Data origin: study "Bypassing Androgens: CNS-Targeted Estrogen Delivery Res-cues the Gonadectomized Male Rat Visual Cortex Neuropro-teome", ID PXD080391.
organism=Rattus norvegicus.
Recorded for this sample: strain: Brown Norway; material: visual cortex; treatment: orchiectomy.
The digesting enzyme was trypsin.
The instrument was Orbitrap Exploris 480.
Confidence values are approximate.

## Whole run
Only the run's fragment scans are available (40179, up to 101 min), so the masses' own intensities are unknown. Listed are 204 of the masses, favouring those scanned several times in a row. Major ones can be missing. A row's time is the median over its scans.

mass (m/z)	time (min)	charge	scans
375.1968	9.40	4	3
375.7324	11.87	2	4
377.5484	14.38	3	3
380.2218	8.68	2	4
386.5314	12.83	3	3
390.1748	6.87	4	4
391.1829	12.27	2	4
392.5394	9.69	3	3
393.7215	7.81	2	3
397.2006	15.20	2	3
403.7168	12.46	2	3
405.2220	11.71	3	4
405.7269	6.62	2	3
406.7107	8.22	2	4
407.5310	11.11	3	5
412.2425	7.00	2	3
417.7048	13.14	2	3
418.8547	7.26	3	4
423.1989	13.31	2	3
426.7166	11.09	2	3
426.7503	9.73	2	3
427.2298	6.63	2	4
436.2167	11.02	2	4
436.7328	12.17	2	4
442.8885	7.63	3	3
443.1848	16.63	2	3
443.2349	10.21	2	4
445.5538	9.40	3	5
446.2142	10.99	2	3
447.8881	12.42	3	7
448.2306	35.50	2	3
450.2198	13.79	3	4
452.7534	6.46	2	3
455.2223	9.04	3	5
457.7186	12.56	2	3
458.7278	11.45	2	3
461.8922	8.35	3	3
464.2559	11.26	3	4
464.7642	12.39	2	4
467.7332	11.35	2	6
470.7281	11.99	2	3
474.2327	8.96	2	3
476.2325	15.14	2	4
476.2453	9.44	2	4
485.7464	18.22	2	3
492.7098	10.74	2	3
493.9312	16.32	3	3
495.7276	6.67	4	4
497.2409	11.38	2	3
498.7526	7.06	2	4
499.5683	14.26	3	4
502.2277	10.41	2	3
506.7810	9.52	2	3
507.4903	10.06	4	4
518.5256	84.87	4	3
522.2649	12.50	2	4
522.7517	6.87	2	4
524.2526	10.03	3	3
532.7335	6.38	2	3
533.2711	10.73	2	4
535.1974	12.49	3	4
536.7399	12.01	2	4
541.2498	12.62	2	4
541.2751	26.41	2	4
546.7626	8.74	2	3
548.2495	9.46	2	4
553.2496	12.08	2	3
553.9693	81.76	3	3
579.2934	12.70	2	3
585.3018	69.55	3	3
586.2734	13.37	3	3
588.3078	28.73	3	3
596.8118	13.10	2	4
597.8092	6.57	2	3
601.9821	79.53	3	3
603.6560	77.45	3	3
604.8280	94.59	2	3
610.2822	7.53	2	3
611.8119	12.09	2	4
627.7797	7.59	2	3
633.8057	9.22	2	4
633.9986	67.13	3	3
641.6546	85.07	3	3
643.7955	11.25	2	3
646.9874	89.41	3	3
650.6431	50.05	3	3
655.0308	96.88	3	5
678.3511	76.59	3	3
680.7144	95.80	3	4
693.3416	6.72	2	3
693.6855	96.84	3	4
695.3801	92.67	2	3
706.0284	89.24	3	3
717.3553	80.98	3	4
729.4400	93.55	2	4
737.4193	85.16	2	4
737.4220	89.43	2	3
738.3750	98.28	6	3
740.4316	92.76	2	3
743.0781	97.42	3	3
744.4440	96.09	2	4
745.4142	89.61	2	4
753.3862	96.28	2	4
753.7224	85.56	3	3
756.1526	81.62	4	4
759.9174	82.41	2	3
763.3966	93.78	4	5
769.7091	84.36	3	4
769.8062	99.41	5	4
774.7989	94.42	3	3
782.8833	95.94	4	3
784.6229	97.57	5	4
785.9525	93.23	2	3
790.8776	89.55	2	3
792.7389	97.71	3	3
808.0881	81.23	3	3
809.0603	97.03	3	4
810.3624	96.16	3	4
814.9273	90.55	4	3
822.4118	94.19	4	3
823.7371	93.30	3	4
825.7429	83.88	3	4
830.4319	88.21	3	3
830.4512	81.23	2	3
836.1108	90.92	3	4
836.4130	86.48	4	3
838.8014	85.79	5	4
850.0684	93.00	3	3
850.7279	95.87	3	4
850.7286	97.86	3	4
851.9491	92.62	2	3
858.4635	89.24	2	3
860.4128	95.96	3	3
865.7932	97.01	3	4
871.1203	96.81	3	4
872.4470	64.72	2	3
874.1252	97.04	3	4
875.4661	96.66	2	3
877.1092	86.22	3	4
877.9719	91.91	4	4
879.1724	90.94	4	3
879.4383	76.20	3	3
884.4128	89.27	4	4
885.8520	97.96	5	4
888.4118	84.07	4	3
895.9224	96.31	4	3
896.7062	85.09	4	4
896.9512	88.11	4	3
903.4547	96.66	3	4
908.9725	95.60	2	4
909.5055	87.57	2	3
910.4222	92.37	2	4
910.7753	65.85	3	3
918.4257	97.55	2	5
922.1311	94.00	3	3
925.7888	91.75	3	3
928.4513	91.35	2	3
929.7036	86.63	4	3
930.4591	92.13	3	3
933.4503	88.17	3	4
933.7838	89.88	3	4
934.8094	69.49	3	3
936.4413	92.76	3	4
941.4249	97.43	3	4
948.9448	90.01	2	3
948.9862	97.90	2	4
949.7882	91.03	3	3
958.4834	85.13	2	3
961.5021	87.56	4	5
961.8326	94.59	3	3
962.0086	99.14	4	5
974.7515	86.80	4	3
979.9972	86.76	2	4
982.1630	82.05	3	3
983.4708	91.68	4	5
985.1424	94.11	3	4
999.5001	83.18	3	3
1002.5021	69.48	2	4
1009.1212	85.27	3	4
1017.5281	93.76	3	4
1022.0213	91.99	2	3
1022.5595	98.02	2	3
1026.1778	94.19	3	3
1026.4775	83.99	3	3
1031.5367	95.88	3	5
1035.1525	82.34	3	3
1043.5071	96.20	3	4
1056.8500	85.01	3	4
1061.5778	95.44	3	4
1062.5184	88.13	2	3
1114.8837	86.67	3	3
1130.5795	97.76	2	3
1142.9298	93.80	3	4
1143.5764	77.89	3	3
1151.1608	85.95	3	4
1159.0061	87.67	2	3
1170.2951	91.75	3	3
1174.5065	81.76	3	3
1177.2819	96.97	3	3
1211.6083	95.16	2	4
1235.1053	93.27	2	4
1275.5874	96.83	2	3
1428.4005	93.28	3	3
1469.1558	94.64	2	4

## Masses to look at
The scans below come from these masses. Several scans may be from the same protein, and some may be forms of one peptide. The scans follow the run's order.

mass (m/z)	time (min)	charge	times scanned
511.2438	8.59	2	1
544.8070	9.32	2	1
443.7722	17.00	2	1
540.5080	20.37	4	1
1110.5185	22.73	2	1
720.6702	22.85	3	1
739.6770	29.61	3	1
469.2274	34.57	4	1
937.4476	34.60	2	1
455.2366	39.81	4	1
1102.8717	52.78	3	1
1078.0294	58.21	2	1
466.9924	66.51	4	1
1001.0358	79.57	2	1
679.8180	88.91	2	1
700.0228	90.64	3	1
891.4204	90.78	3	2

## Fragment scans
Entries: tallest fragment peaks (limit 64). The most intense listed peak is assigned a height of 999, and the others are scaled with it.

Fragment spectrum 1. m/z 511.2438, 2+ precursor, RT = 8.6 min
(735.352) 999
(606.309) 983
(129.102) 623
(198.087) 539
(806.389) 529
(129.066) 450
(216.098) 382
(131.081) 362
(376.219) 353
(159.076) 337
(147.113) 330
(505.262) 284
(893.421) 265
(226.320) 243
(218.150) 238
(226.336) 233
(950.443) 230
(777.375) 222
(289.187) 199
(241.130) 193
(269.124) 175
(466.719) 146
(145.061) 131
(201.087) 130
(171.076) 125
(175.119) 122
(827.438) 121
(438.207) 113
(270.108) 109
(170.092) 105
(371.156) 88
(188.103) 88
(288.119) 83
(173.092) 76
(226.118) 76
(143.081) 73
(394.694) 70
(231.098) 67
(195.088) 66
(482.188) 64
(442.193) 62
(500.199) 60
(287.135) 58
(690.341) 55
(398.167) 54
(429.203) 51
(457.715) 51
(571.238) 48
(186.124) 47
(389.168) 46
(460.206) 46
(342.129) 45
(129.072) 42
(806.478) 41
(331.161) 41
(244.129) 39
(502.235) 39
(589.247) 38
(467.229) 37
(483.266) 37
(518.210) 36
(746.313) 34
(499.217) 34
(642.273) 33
Best hit: AGSAETESAAK, 0.99
Peak assignments: b2 = 129.066 | y1-H2O = 129.102 | int. SA-CO = 131.081 | int. AA = 143.081 | int. GS = 145.061 | y1 = 147.113 | int. SA = 159.076 | int. AE-CO = 173.092 | a3 = 188.103 | b3-H2O = 198.087 | int. AE = 201.087 | b3 = 216.098 | y2 = 218.150 | int. ET = 231.098 | y5-H2O++ = 244.129 | b4-H2O = 269.124 | int. SAE-H2O = 270.108 | b4 = 287.135 | int. SAE = 288.119 | y3 = 289.187 | y4 = 376.219 | int. SAET = 389.168 | y8-H2O++ = 394.694 | b5-H2O = 398.167 | y9-H2O++ = 438.207 | y10-H2O++ = 466.719 | b6-H2O = 499.217 | precursor-H2O++ = 502.235 | y5 = 505.262 | y6 = 606.309 | y7 = 735.352 | y8 = 806.389 | y9 = 893.421 | y10 = 950.443

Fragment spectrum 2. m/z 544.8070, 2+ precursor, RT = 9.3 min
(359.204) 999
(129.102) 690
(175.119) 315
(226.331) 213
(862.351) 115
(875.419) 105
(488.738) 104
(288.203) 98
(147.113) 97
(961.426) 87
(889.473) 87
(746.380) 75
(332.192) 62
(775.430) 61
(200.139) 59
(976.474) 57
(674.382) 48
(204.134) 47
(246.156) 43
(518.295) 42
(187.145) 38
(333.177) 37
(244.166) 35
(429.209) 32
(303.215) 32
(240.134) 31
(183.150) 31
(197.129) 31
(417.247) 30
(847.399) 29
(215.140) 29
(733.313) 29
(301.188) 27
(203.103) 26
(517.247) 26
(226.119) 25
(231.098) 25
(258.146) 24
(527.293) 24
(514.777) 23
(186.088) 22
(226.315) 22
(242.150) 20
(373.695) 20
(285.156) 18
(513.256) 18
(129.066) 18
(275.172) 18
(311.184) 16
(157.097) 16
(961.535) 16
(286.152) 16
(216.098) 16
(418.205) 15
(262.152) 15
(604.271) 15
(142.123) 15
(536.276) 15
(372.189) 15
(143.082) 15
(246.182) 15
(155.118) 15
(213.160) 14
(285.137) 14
Best hit: AKNTGVSVGQK, 0.90
Peak assignments: y1-H2O = 129.102 | y1 = 147.113 | b2 = 200.139 | y2-NH3 = 258.146 | y2 = 275.172 | y3 = 332.192 | y5 = 518.295 | y7 = 674.382 | y8 = 775.430 | y9 = 889.473
Probable co-eluting peptide: ITEAEKNER (2+), giving y1 = 175.119 | b2 = 215.140 | y3 = 418.205 | y6 = 746.380 | y7 = 875.419 | y8 = 976.474

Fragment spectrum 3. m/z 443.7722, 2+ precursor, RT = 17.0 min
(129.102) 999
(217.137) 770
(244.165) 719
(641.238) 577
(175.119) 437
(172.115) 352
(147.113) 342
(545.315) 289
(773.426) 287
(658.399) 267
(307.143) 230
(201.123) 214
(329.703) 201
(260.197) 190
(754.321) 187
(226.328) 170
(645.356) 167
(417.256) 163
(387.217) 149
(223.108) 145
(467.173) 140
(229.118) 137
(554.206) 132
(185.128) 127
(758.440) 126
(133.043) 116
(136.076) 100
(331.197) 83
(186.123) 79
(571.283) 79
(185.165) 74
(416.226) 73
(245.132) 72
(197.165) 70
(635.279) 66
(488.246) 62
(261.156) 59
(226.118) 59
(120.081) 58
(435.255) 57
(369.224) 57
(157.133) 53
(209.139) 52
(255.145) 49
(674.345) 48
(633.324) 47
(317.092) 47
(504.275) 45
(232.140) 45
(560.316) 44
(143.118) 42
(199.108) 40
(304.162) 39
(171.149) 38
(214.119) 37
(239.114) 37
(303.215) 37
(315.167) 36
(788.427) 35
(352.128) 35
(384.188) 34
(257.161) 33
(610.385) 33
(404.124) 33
Best hit: KINSLSPK, 0.99
Peak assignments: y1-H2O = 129.102 | y1 = 147.113 | y2 = 244.165 | y3 = 331.197 | precursor-NH3++ = 435.255 | y6 = 645.356 | y7 = 758.440
Probable co-eluting peptide: MLSSC[Carbamidomethyl]C[Carbamidomethyl]K (2+), giving b2 = 245.132 | y2 = 307.143 | y3 = 467.173 | y4 = 554.206 | y5 = 641.238 | y6 = 754.321

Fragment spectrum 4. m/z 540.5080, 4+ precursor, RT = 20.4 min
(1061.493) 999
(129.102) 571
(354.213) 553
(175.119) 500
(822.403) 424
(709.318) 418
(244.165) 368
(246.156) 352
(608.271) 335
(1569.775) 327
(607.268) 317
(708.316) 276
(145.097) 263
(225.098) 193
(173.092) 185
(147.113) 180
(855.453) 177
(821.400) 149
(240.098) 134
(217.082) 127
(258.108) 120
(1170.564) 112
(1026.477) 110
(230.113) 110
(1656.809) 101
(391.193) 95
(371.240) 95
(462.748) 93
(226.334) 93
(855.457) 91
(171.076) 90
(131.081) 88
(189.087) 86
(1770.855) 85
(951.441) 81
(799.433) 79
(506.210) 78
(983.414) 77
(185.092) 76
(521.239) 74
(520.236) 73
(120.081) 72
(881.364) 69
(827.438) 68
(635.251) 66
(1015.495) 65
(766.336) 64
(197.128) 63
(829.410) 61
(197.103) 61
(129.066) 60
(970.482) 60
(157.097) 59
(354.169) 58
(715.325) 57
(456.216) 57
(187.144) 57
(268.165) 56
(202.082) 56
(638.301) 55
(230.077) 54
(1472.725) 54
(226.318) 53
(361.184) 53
Best hit: ATTDNSPSSKAEDGPAKEEPK, 0.99
Peak assignments: y1-H2O = 129.102 | a2 = 145.097 | y1 = 147.113 | b2 = 173.092 | y2 = 244.165 | y8 = 855.457 | y9 = 970.482 | y11 = 1170.564 | y14 = 1472.725 | y15 = 1569.775 | y16 = 1656.809 | y17 = 1770.855

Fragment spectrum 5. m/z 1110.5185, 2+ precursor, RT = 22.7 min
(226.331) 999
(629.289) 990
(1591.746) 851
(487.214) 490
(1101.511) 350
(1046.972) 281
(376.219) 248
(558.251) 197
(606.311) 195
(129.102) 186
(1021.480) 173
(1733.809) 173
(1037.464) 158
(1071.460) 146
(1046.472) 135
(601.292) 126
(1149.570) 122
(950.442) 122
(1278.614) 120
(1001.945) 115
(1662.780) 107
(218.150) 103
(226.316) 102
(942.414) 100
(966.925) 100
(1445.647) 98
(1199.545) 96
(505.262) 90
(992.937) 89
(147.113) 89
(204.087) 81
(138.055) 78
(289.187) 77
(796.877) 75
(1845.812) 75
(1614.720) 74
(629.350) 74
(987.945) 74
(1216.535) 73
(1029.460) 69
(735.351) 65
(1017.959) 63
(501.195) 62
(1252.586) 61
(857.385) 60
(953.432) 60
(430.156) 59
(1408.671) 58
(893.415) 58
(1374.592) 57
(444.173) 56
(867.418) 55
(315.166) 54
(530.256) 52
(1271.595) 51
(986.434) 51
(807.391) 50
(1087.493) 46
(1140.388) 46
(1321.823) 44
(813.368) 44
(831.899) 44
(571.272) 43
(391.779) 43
Relative to scan 1, this peptide measures about 1198.55 Da heavier. Shared peaks include scan 1's y2, y3, y4, y5, y6, y7, y9 and y10.
Best hit: KGEGDAAPSEEKAGSAETESAAK, 0.99
Peak assignments: y1-H2O = 129.102 | y1 = 147.113 | y2 = 218.150 | y3 = 289.187 | b3 = 315.166 | y4 = 376.219 | b5 = 487.214 | y5 = 505.262 | a6 = 530.256 | b6 = 558.251 | int. PSEEK = 571.272 | a7 = 601.292 | y6 = 606.311 | b7 = 629.289 | y7 = 735.351 | b9 = 813.368 | y17++ = 831.899 | y18++ = 867.418 | y9 = 893.415 | b10 = 942.414 | y10 = 950.442 | y20++ = 953.432 | b21-H2O++ = 992.937 | b21++ = 1001.945 | y21++ = 1017.959 | y11 = 1021.480 | b22++ = 1037.464 | y22++ = 1046.472 | y22++ iso1 = 1046.972 | b11 = 1071.460 | precursor-H2O++ = 1101.511 | y12 = 1149.570 | b12 = 1199.545 | b13-H2O = 1252.586 | y13 = 1278.614 | y16 = 1591.746 | b17 = 1614.720 | y17 = 1662.780 | y18 = 1733.809

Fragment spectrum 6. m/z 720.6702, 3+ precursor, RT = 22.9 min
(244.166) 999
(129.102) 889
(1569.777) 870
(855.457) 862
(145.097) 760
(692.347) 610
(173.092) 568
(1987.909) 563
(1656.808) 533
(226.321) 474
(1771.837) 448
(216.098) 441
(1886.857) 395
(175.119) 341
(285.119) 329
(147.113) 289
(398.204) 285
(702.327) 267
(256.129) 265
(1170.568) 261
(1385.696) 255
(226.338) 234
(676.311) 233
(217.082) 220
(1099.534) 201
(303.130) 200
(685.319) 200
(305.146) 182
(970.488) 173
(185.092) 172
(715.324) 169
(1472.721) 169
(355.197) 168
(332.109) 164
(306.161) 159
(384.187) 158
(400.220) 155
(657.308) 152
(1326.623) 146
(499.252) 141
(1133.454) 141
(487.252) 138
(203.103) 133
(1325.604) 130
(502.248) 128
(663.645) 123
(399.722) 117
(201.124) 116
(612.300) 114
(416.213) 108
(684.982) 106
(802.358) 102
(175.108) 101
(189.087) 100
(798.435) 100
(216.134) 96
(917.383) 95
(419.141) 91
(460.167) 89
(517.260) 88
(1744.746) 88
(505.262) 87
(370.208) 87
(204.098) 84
Compared with scan 4, the neutral mass is about 0.99 Da heavier. Recurring here: scan 4's y1, y2, y8, y9, y11, y14, y15 and y16. Shifted by that mass: scan 4's y17 to 1771.837.
Best hit: ATTDN[Deamidated]SPSSKAEDGPAKEEPK, 0.85; ATTDNSPSSKAEDGPAKEEPK isolated at M+1, 0.05
The extra dalton could be deamidation or an isotope peak.
Peak assignments for the first candidate: y1-H2O = 129.102 | a2 = 145.097 | y1 = 147.113 | b2 = 173.092 | int. TT-CO = 175.108 | int. SP = 185.092 | int. TD-CO = 189.087 | int. TT = 203.103 | int. SK = 216.134 | int. TD = 217.082 | y2 = 244.166 | b3-H2O = 256.129 | int. TDN[Deamidated] = 332.109 | y3-H2O = 355.197 | y7++ = 399.722 | int. PSSK = 400.220 | int. SKAE = 416.213 | int. TDN[Deamidated]S = 419.141 | y4 = 502.248 | y7 = 798.435 | y8 = 855.457 | y9 = 970.488 | y10 = 1099.534 | y11 = 1170.568 | y13 = 1385.696 | y14 = 1472.721 | y15 = 1569.777 | y16 = 1656.808 | y17 = 1771.837 | y18 = 1886.857 | y19 = 1987.909

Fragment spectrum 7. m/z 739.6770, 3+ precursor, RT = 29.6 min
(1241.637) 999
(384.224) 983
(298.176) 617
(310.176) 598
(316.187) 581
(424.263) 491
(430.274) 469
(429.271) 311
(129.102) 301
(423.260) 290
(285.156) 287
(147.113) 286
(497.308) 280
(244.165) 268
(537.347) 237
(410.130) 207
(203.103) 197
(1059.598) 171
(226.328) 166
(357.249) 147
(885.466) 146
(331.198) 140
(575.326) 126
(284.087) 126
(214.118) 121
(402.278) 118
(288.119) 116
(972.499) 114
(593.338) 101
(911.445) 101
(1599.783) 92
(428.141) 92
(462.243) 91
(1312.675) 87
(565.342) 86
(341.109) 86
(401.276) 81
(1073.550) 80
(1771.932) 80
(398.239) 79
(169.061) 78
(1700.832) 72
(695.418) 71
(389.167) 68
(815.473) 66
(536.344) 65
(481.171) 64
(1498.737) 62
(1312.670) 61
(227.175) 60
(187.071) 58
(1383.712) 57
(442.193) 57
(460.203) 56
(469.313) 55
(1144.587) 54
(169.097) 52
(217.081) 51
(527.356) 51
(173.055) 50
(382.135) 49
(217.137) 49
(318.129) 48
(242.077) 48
Best hit: EGDGSATTDAAPATSPKAEEPSK, 0.98
Peak assignments: y1-H2O = 129.102 | y1 = 147.113 | b2-H2O = 169.061 | b2 = 187.071 | b3-H2O = 284.087 | int. TDA = 288.119 | int. TTD = 318.129 | y3 = 331.198 | b4-H2O = 341.109 | int. SPKA = 384.224 | int. ATTD = 389.167 | b5-H2O = 428.141 | y8 = 885.466 | y9 = 972.499 | y10 = 1073.550 | y11 = 1144.587 | y12 = 1241.637 | y13 = 1312.675 | y14 = 1383.712 | y15 = 1498.737 | y16 = 1599.783 | y17 = 1700.832

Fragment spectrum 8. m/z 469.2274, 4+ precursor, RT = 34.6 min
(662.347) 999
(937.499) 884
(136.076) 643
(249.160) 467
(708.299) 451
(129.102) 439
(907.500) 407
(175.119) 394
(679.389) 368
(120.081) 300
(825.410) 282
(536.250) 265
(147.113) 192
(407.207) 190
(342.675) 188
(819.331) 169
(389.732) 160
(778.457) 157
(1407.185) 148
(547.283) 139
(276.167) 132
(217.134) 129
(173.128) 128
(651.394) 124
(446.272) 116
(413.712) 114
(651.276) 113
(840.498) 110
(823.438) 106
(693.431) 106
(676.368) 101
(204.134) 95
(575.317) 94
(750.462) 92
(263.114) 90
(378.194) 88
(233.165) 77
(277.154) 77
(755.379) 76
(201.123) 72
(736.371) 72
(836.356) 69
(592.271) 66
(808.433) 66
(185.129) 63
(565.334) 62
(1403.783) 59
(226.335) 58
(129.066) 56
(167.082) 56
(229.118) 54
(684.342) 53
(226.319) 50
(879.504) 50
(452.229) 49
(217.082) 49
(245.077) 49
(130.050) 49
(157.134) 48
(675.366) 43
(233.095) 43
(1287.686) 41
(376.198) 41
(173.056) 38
Best hit: KIHGGSVVEMQGDEMTR, 0.99
Peak assignments: y1 = 175.119 | y2 = 276.167 | b8++ = 389.732 | y3 = 407.207 | y4 = 536.250 | y5 = 651.276 | a7 = 651.394 | b7 = 679.389 | y6 = 708.299 | a8 = 750.462 | b8 = 778.457 | y7-NH3 = 819.331 | y7 = 836.356 | a9 = 879.504 | b9 = 907.500
Probable co-eluting peptide: LYSESLAR (2+), giving b2 = 277.154 | y4 = 446.272 | y5 = 575.317 | y6 = 662.347 | y7 = 825.410

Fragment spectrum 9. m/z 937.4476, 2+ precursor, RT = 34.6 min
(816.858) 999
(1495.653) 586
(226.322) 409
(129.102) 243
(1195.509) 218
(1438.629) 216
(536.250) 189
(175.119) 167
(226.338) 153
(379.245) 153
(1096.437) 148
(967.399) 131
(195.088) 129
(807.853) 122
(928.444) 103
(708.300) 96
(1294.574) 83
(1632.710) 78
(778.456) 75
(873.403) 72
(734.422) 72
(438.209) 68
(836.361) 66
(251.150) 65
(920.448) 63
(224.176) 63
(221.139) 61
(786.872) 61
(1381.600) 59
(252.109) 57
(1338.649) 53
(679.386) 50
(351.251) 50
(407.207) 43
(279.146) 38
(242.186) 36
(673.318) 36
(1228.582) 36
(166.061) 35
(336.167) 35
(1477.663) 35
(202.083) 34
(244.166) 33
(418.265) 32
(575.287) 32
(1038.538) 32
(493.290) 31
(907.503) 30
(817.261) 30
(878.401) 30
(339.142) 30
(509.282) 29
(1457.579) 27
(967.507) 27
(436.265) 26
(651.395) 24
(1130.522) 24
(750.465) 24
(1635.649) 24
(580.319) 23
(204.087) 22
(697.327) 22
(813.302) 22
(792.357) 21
The same neutral mass as scan 8, in a different charge state and at about the same time. Shared peaks include scan 8's b7, b8, b9, y1, y3, y4, y6 and y7.
Best hit: KIHGGSVVEMQGDEMTR, 0.99
Peak assignments: y1 = 175.119 | int. HG = 195.088 | int. GGS = 202.083 | b2-H2O = 224.176 | b2 = 242.186 | int. IH = 251.150 | int. HGG = 252.109 | int. HGGS = 339.142 | a3 = 351.251 | b3 = 379.245 | y3 = 407.207 | b4 = 436.265 | b5 = 493.290 | y4 = 536.250 | b11-NH3++ = 575.287 | b6 = 580.319 | a7 = 651.395 | b7 = 679.386 | y6 = 708.300 | a8 = 750.465 | b8 = 778.456 | y15-H2O++ = 807.853 | y15++ = 816.858 | y7 = 836.361 | y16++ = 873.403 | b9 = 907.503 | precursor-H2O++ = 928.444 | y8 = 967.399 | b10 = 1038.538 | y9 = 1096.437 | y10 = 1195.509 | y11 = 1294.574 | b13 = 1338.649 | y12 = 1381.600 | y13 = 1438.629 | y14 = 1495.653 | y15 = 1632.710

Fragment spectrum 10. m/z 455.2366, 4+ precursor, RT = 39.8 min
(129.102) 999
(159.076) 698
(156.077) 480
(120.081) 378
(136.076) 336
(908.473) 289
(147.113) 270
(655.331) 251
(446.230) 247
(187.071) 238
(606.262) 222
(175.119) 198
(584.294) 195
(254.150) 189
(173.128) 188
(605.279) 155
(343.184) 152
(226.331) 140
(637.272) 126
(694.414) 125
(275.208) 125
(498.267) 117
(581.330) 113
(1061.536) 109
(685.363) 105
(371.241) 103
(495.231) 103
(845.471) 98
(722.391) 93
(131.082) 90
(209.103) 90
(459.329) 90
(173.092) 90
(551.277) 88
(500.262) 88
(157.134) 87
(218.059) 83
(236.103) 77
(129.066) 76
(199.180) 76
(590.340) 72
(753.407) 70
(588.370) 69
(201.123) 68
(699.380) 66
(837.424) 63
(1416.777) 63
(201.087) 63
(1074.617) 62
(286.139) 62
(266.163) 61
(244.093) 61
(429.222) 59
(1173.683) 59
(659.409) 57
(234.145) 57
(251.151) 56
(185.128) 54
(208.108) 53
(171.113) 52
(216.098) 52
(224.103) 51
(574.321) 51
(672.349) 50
Best hit: DATNDQVTKDAAEAIKK, 0.99
Peak assignments: y1-H2O = 129.102 | y1 = 147.113 | a2 = 159.076 | b2 = 187.071 | y2 = 275.208 | y4 = 459.329 | y5 = 588.370 | y6 = 659.409 | y8 = 845.471 | y10 = 1074.617 | y11 = 1173.683 | y13 = 1416.777

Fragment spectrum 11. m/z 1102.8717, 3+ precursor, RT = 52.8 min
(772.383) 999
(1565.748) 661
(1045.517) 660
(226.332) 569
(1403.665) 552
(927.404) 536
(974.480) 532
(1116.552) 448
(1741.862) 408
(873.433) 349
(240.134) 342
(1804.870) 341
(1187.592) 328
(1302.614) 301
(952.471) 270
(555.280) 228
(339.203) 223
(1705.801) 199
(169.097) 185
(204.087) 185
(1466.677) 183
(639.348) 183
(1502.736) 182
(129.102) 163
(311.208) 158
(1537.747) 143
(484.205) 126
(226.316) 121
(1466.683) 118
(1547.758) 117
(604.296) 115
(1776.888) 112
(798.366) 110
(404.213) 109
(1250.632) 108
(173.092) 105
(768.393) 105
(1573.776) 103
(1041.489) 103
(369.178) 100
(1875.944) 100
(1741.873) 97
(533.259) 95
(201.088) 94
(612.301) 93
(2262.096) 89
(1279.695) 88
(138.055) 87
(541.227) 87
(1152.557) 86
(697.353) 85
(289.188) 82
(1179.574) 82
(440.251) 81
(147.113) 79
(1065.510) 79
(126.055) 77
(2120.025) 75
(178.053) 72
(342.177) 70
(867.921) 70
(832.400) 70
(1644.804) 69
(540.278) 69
Best hit: AEDGPAKEEPKQADVPAAVTDAAATTPAAEDAAK, 0.99
Peak assignments: y1-H2O = 129.102 | y1 = 147.113 | int. PA = 169.097 | a2 = 173.092 | b2 = 201.088 | int. PAA = 240.134 | y3 = 289.188 | int. VPAA = 339.203 | int. PAAE = 369.178 | y4 = 404.213 | int. PAAVT = 440.251 | int. PAAED = 484.205 | y5 = 533.259 | int. PKQAD = 540.278 | b6 = 541.227 | int. PAKEE = 555.280 | y6 = 604.296 | int. PKQADV = 639.348 | y8 = 772.383 | b8 = 798.366 | y9 = 873.433 | b9 = 927.404 | b19++ = 952.471 | y10 = 974.480 | y11 = 1045.517 | y12 = 1116.552 | b11 = 1152.557 | y13 = 1187.592 | y14 = 1302.614 | y15 = 1403.665 | b14 = 1466.677 | y16 = 1502.736 | a15 = 1537.747 | b15 = 1565.748 | y17 = 1573.776 | y18 = 1644.804 | y19 = 1741.862 | a18 = 1776.888 | b18 = 1804.870 | b21 = 2120.025 | b23 = 2262.096

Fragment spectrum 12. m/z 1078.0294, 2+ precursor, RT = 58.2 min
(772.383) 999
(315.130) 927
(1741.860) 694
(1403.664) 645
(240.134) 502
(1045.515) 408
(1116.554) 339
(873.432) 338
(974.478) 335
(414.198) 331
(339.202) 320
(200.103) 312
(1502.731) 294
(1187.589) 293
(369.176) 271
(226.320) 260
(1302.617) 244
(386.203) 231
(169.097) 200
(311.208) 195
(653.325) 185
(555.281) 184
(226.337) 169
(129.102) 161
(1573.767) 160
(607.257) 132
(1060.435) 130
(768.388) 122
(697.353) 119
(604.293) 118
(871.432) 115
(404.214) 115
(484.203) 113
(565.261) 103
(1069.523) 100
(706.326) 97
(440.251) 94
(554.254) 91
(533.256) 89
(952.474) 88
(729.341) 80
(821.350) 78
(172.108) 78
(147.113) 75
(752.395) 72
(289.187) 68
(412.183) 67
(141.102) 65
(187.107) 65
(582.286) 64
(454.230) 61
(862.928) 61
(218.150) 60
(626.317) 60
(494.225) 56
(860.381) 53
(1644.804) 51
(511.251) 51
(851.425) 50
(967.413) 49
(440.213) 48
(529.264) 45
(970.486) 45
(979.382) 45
Against scan 11, the neutral mass is about 1151.55 Da lighter. Shared peaks include scan 11's y12, y13, y14, y15, y16, y17, y18 and y19. Moved by the same mass: scan 11's b14 to 315.130 (b3 here), b15 to 414.198 (b4 here), b18 to 653.325 (b7 here).
Best hit: QADVPAAVTDAAATTPAAEDAAK, 0.98
Peak assignments: y1-H2O = 129.102 | int. PA-CO = 141.102 | y1 = 147.113 | int. PA = 169.097 | a2 = 172.108 | b2 = 200.103 | y2 = 218.150 | int. PAA = 240.134 | y3 = 289.187 | b3 = 315.130 | int. VPAA = 339.202 | int. PAAE = 369.176 | y4-H2O = 386.203 | y4 = 404.214 | b4 = 414.198 | int. PAAVT = 440.251 | int. PAAED = 484.203 | b5-NH3 = 494.225 | b5 = 511.251 | y5 = 533.256 | int. PAAVTD = 555.281 | b6-NH3 = 565.261 | b6 = 582.286 | y6 = 604.293 | b7 = 653.325 | b8 = 752.395 | y8 = 772.383 | y19-NH3++ = 862.928 | y19++ = 871.432 | y9 = 873.432 | y10 = 974.478 | y11 = 1045.515 | precursor-NH3++ = 1069.523 | y12 = 1116.554 | y13 = 1187.589 | y14 = 1302.617 | y15 = 1403.664 | y16 = 1502.731 | y17 = 1573.767 | y18 = 1644.804 | y19 = 1741.860

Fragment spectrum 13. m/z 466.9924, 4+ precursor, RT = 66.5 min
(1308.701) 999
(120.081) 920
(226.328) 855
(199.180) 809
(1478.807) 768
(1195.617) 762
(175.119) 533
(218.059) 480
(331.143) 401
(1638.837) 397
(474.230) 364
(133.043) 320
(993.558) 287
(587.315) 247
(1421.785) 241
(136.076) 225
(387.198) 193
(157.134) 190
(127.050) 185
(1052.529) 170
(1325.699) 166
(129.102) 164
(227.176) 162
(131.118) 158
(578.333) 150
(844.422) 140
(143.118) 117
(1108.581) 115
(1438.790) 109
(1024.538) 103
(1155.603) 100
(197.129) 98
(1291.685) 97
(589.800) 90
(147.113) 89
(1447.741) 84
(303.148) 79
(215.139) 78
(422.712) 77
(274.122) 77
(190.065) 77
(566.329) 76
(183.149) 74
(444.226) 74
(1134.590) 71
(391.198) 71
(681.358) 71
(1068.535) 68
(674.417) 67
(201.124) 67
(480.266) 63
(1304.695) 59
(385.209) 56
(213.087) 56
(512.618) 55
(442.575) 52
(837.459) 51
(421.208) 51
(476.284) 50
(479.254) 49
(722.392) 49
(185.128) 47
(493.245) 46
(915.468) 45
Best hit: FKDIFQEIYDKQYK, 0.90
Peak assignments: imm F = 120.081 | y1-H2O = 129.102 | imm Y = 136.076 | y1 = 147.113 | b3 = 391.198 | y3-NH3 = 421.208 | y6++ = 422.712 | y7++ = 479.254 | y4 = 566.329 | y5 = 681.358 | y6 = 844.422 | y8-H2O = 1068.535
Probable co-eluting peptide: LLC[Carbamidomethyl]GLLSDRLHISPDR (4+), giving y1 = 175.119 | b2 = 227.176 | y3 = 387.198 | b4 = 444.226 | y4 = 474.230 | y5 = 587.315 | y7 = 837.459 | y8 = 993.558 | y9 = 1108.581 | y10 = 1195.617 | y11 = 1308.701 | y12 = 1421.785 | b13 = 1478.807 | y14 = 1638.837

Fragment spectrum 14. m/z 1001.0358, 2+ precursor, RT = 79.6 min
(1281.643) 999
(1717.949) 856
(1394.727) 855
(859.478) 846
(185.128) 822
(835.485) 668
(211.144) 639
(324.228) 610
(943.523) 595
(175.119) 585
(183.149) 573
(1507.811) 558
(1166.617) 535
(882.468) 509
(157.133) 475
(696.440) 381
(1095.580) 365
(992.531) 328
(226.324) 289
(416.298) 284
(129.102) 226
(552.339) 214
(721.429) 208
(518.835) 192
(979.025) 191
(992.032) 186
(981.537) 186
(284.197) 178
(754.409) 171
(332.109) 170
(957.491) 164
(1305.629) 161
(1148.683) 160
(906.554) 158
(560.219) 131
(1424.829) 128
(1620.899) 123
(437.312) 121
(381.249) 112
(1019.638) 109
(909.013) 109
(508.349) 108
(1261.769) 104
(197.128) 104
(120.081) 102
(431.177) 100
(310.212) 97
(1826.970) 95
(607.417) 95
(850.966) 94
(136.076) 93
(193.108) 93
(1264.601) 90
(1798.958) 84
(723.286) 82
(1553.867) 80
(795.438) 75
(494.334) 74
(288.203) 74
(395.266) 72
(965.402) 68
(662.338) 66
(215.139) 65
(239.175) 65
Best hit: DTDVEYLEIARPPLTLR, 0.99
Peak assignments: imm Y = 136.076 | y1 = 175.119 | y2 = 288.203 | b3 = 332.109 | b4 = 431.177 | y9++ = 518.835 | b5 = 560.219 | y6 = 696.440 | y12++ = 721.429 | b6 = 723.286 | y14++ = 835.485 | y8-NH3 = 906.554 | y16++ = 943.523 | b8 = 965.402 | precursor-H2O++ = 992.032 | precursor-NH3++ = 992.531 | y9-NH3 = 1019.638 | y10-NH3 = 1148.683 | y11-NH3 = 1261.769 | b11 = 1305.629 | y12-NH3 = 1424.829 | y13-NH3 = 1553.867
Probable co-eluting peptide: AIVPILLDANVSTYDKIR (2+), giving b2 = 185.128 | b3 = 284.197 | b4 = 381.249 | y3 = 416.298 | b5 = 494.334 | b6 = 607.417 | y6 = 795.438 | y7 = 882.468 | y8 = 981.537 | y9 = 1095.580 | y10 = 1166.617 | y11 = 1281.643 | y12 = 1394.727 | y13 = 1507.811 | y14 = 1620.899 | y15 = 1717.949

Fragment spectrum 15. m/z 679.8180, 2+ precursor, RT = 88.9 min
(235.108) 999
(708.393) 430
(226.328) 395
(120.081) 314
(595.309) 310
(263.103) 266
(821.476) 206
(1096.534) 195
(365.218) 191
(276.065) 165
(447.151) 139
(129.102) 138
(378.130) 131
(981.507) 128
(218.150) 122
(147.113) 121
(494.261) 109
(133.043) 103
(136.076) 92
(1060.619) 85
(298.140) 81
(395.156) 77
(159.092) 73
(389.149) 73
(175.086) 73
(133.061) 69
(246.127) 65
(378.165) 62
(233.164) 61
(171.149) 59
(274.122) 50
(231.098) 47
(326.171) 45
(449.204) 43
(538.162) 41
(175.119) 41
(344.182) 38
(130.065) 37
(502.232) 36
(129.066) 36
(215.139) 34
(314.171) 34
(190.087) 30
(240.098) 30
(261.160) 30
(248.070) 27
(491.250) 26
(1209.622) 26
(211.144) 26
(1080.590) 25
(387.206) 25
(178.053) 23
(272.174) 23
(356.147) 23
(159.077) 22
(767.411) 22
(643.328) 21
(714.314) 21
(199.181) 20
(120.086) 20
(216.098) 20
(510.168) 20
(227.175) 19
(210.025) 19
Best hit: DFDC[Carbamidomethyl]IITEFAK, 0.99
Peak assignments: imm F = 120.081 | y1-H2O = 129.102 | imm C(cam) = 133.043 | y1 = 147.113 | int. II-CO = 199.181 | int. IT = 215.139 | y2 = 218.150 | int. II = 227.175 | int. TE = 231.098 | a2 = 235.108 | int. C[Carbamidomethyl]I-CO = 246.127 | int. DC[Carbamidomethyl]-CO = 248.070 | b2 = 263.103 | int. C[Carbamidomethyl]I = 274.122 | int. DC[Carbamidomethyl] = 276.065 | int. ITE-H2O = 326.171 | int. ITE = 344.182 | y3 = 365.218 | b3 = 378.130 | int. TEF = 378.165 | int. C[Carbamidomethyl]II = 387.206 | int. DC[Carbamidomethyl]I = 389.149 | int. TEFA = 449.204 | int. ITEF = 491.250 | y4 = 494.261 | int. DC[Carbamidomethyl]II = 502.232 | a4 = 510.168 | b4 = 538.162 | y5 = 595.309 | y6 = 708.393 | y7 = 821.476 | y8 = 981.507 | y9 = 1096.534

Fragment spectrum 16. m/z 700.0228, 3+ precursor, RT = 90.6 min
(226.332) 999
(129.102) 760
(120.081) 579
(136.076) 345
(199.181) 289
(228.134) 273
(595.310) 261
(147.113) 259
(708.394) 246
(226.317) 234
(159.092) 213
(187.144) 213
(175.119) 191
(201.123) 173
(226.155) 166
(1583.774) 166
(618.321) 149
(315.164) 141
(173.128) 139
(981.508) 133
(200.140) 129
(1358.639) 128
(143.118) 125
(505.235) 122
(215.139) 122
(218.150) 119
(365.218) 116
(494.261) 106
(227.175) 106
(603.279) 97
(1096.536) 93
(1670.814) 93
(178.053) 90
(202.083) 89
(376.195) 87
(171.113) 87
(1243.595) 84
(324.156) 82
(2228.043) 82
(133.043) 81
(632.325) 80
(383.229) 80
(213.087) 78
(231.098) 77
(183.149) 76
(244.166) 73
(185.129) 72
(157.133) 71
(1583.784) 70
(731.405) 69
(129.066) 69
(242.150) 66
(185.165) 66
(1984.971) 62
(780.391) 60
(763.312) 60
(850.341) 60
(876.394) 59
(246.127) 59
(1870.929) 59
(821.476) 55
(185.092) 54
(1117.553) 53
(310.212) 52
Relative to scan 15, this peptide measures about 739.43 Da heavier. Recurring here: that scan's y2, y3, y4, y5, y6, y7, y8 and y9. Shifted by that mass: that scan's b3 to 1117.553 (b10 here).
Best hit: INSLSPKDFDC[Carbamidomethyl]IITEFAK, 0.99
Peak assignments: imm F = 120.081 | y1-H2O = 129.102 | imm C(cam) = 133.043 | y1 = 147.113 | a2 = 200.140 | y2-NH3 = 201.123 | y2 = 218.150 | b2 = 228.134 | b3 = 315.164 | y3 = 365.218 | y4 = 494.261 | y5 = 595.310 | int. PKDFD = 603.279 | y6 = 708.394 | int. PKDFDC[Carbamidomethyl] = 763.312 | y7 = 821.476 | y8 = 981.508 | y9 = 1096.536 | b10 = 1117.553 | y10 = 1243.595 | y11 = 1358.639 | y13 = 1583.774 | y14 = 1670.814 | y16 = 1870.929 | y17 = 1984.971

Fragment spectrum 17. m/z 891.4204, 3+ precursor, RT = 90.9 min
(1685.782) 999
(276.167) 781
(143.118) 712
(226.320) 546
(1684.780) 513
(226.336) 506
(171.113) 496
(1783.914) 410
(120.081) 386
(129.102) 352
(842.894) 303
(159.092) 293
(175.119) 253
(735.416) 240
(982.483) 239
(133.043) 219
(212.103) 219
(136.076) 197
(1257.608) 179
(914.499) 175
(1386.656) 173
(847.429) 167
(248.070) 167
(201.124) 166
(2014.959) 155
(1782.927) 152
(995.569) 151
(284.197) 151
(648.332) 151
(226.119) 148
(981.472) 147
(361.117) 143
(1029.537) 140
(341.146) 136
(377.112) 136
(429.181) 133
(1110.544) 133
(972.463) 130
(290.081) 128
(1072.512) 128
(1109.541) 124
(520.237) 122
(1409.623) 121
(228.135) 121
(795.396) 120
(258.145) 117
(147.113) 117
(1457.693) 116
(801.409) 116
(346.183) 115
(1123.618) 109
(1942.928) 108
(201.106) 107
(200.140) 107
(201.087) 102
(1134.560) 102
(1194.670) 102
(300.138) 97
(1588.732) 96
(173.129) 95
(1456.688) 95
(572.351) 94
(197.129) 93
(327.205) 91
Best hit: GILSC[Carbamidomethyl]EASAVPMAEFQWFKEDTR, 0.99
Peak assignments: imm F = 120.081 | imm C(cam) = 133.043 | a2 = 143.118 | imm W = 159.092 | b2 = 171.113 | y1 = 175.119 | int. SAV = 258.145 | y2 = 276.167 | b3 = 284.197 | int. PMA = 300.138 | int. C[Carbamidomethyl]EA = 361.117 | int. SC[Carbamidomethyl]E = 377.112 | int. PMAE = 429.181 | y4 = 520.237 | y5 = 648.332 | y6 = 795.396 | y13++ = 842.894 | y7 = 981.472 | y8 = 1109.541 | y8 iso1 = 1110.544 | y11 = 1456.688 | y11 iso1 = 1457.693 | y13 = 1684.780 | y13 iso1 = 1685.782
Probable co-eluting peptide: WGTDEAQFIYILGNR (2+), giving y3 = 346.183 | y5 = 572.351 | y6 = 735.416 | y8 = 995.569 | y10 = 1194.670

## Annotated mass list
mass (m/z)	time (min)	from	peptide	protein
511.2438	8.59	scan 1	AGSAETESAAK	Gap43
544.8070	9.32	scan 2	AKNTGVSVGQK	Opcml
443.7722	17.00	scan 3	KINSLSPK	Lgi1
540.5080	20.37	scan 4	ATTDNSPSSKAEDGPAKEEPK	Gap43
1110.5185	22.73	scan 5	KGEGDAAPSEEKAGSAETESAAK	Gap43
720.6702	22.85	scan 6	ATTDN[Deamidated]SPSSKAEDGPAKEEPK	Gap43
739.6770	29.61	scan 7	EGDGSATTDAAPATSPKAEEPSK	Gap43
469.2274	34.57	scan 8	KIHGGSVVEMQGDEMTR	Idh1
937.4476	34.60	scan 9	KIHGGSVVEMQGDEMTR	Idh1
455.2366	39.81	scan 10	DATNDQVTKDAAEAIKK	Idh1
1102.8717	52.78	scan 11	AEDGPAKEEPKQADVPAAVTDAAATTPAAEDAAK	Gap43
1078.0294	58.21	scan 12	QADVPAAVTDAAATTPAAEDAAK	Gap43
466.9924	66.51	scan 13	FKDIFQEIYDKQYK	Idh1
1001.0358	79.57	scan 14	DTDVEYLEIARPPLTLR	Lgi1
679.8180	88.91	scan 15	DFDC[Carbamidomethyl]IITEFAK	Lgi1
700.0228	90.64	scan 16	INSLSPKDFDC[Carbamidomethyl]IITEFAK	Lgi1
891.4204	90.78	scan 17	GILSC[Carbamidomethyl]EASAVPMAEFQWFKEDTR	Opcml

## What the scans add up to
- Scans 1, 4, 5, 6, 7, 11 and 12: 6 peptides of Neuromodulin (Gap43, P07936). These scans cover residues 82-104 and 114-180 of its 226 residues.
- Scans 2 and 17: 2 peptides of Opioid-binding protein/cell adhesion molecule (Opcml, P32736). These scans cover residues 229-262 of its 345 residues.
- Scans 3, 14, 15 and 16: 4 peptides of Leucine-rich glioma-inactivated protein 1 (Lgi1, Q8K4Y5). These scans cover residues 210-228 and 379-395 of its 557 residues.
- Scans 8, 9, 10 and 13: 3 peptides of Isocitrate dehydrogenase [NADP] cytoplasmic (Idh1, P41562). These scans cover residues 4-20, 50-66 and 223-236 of its 414 residues.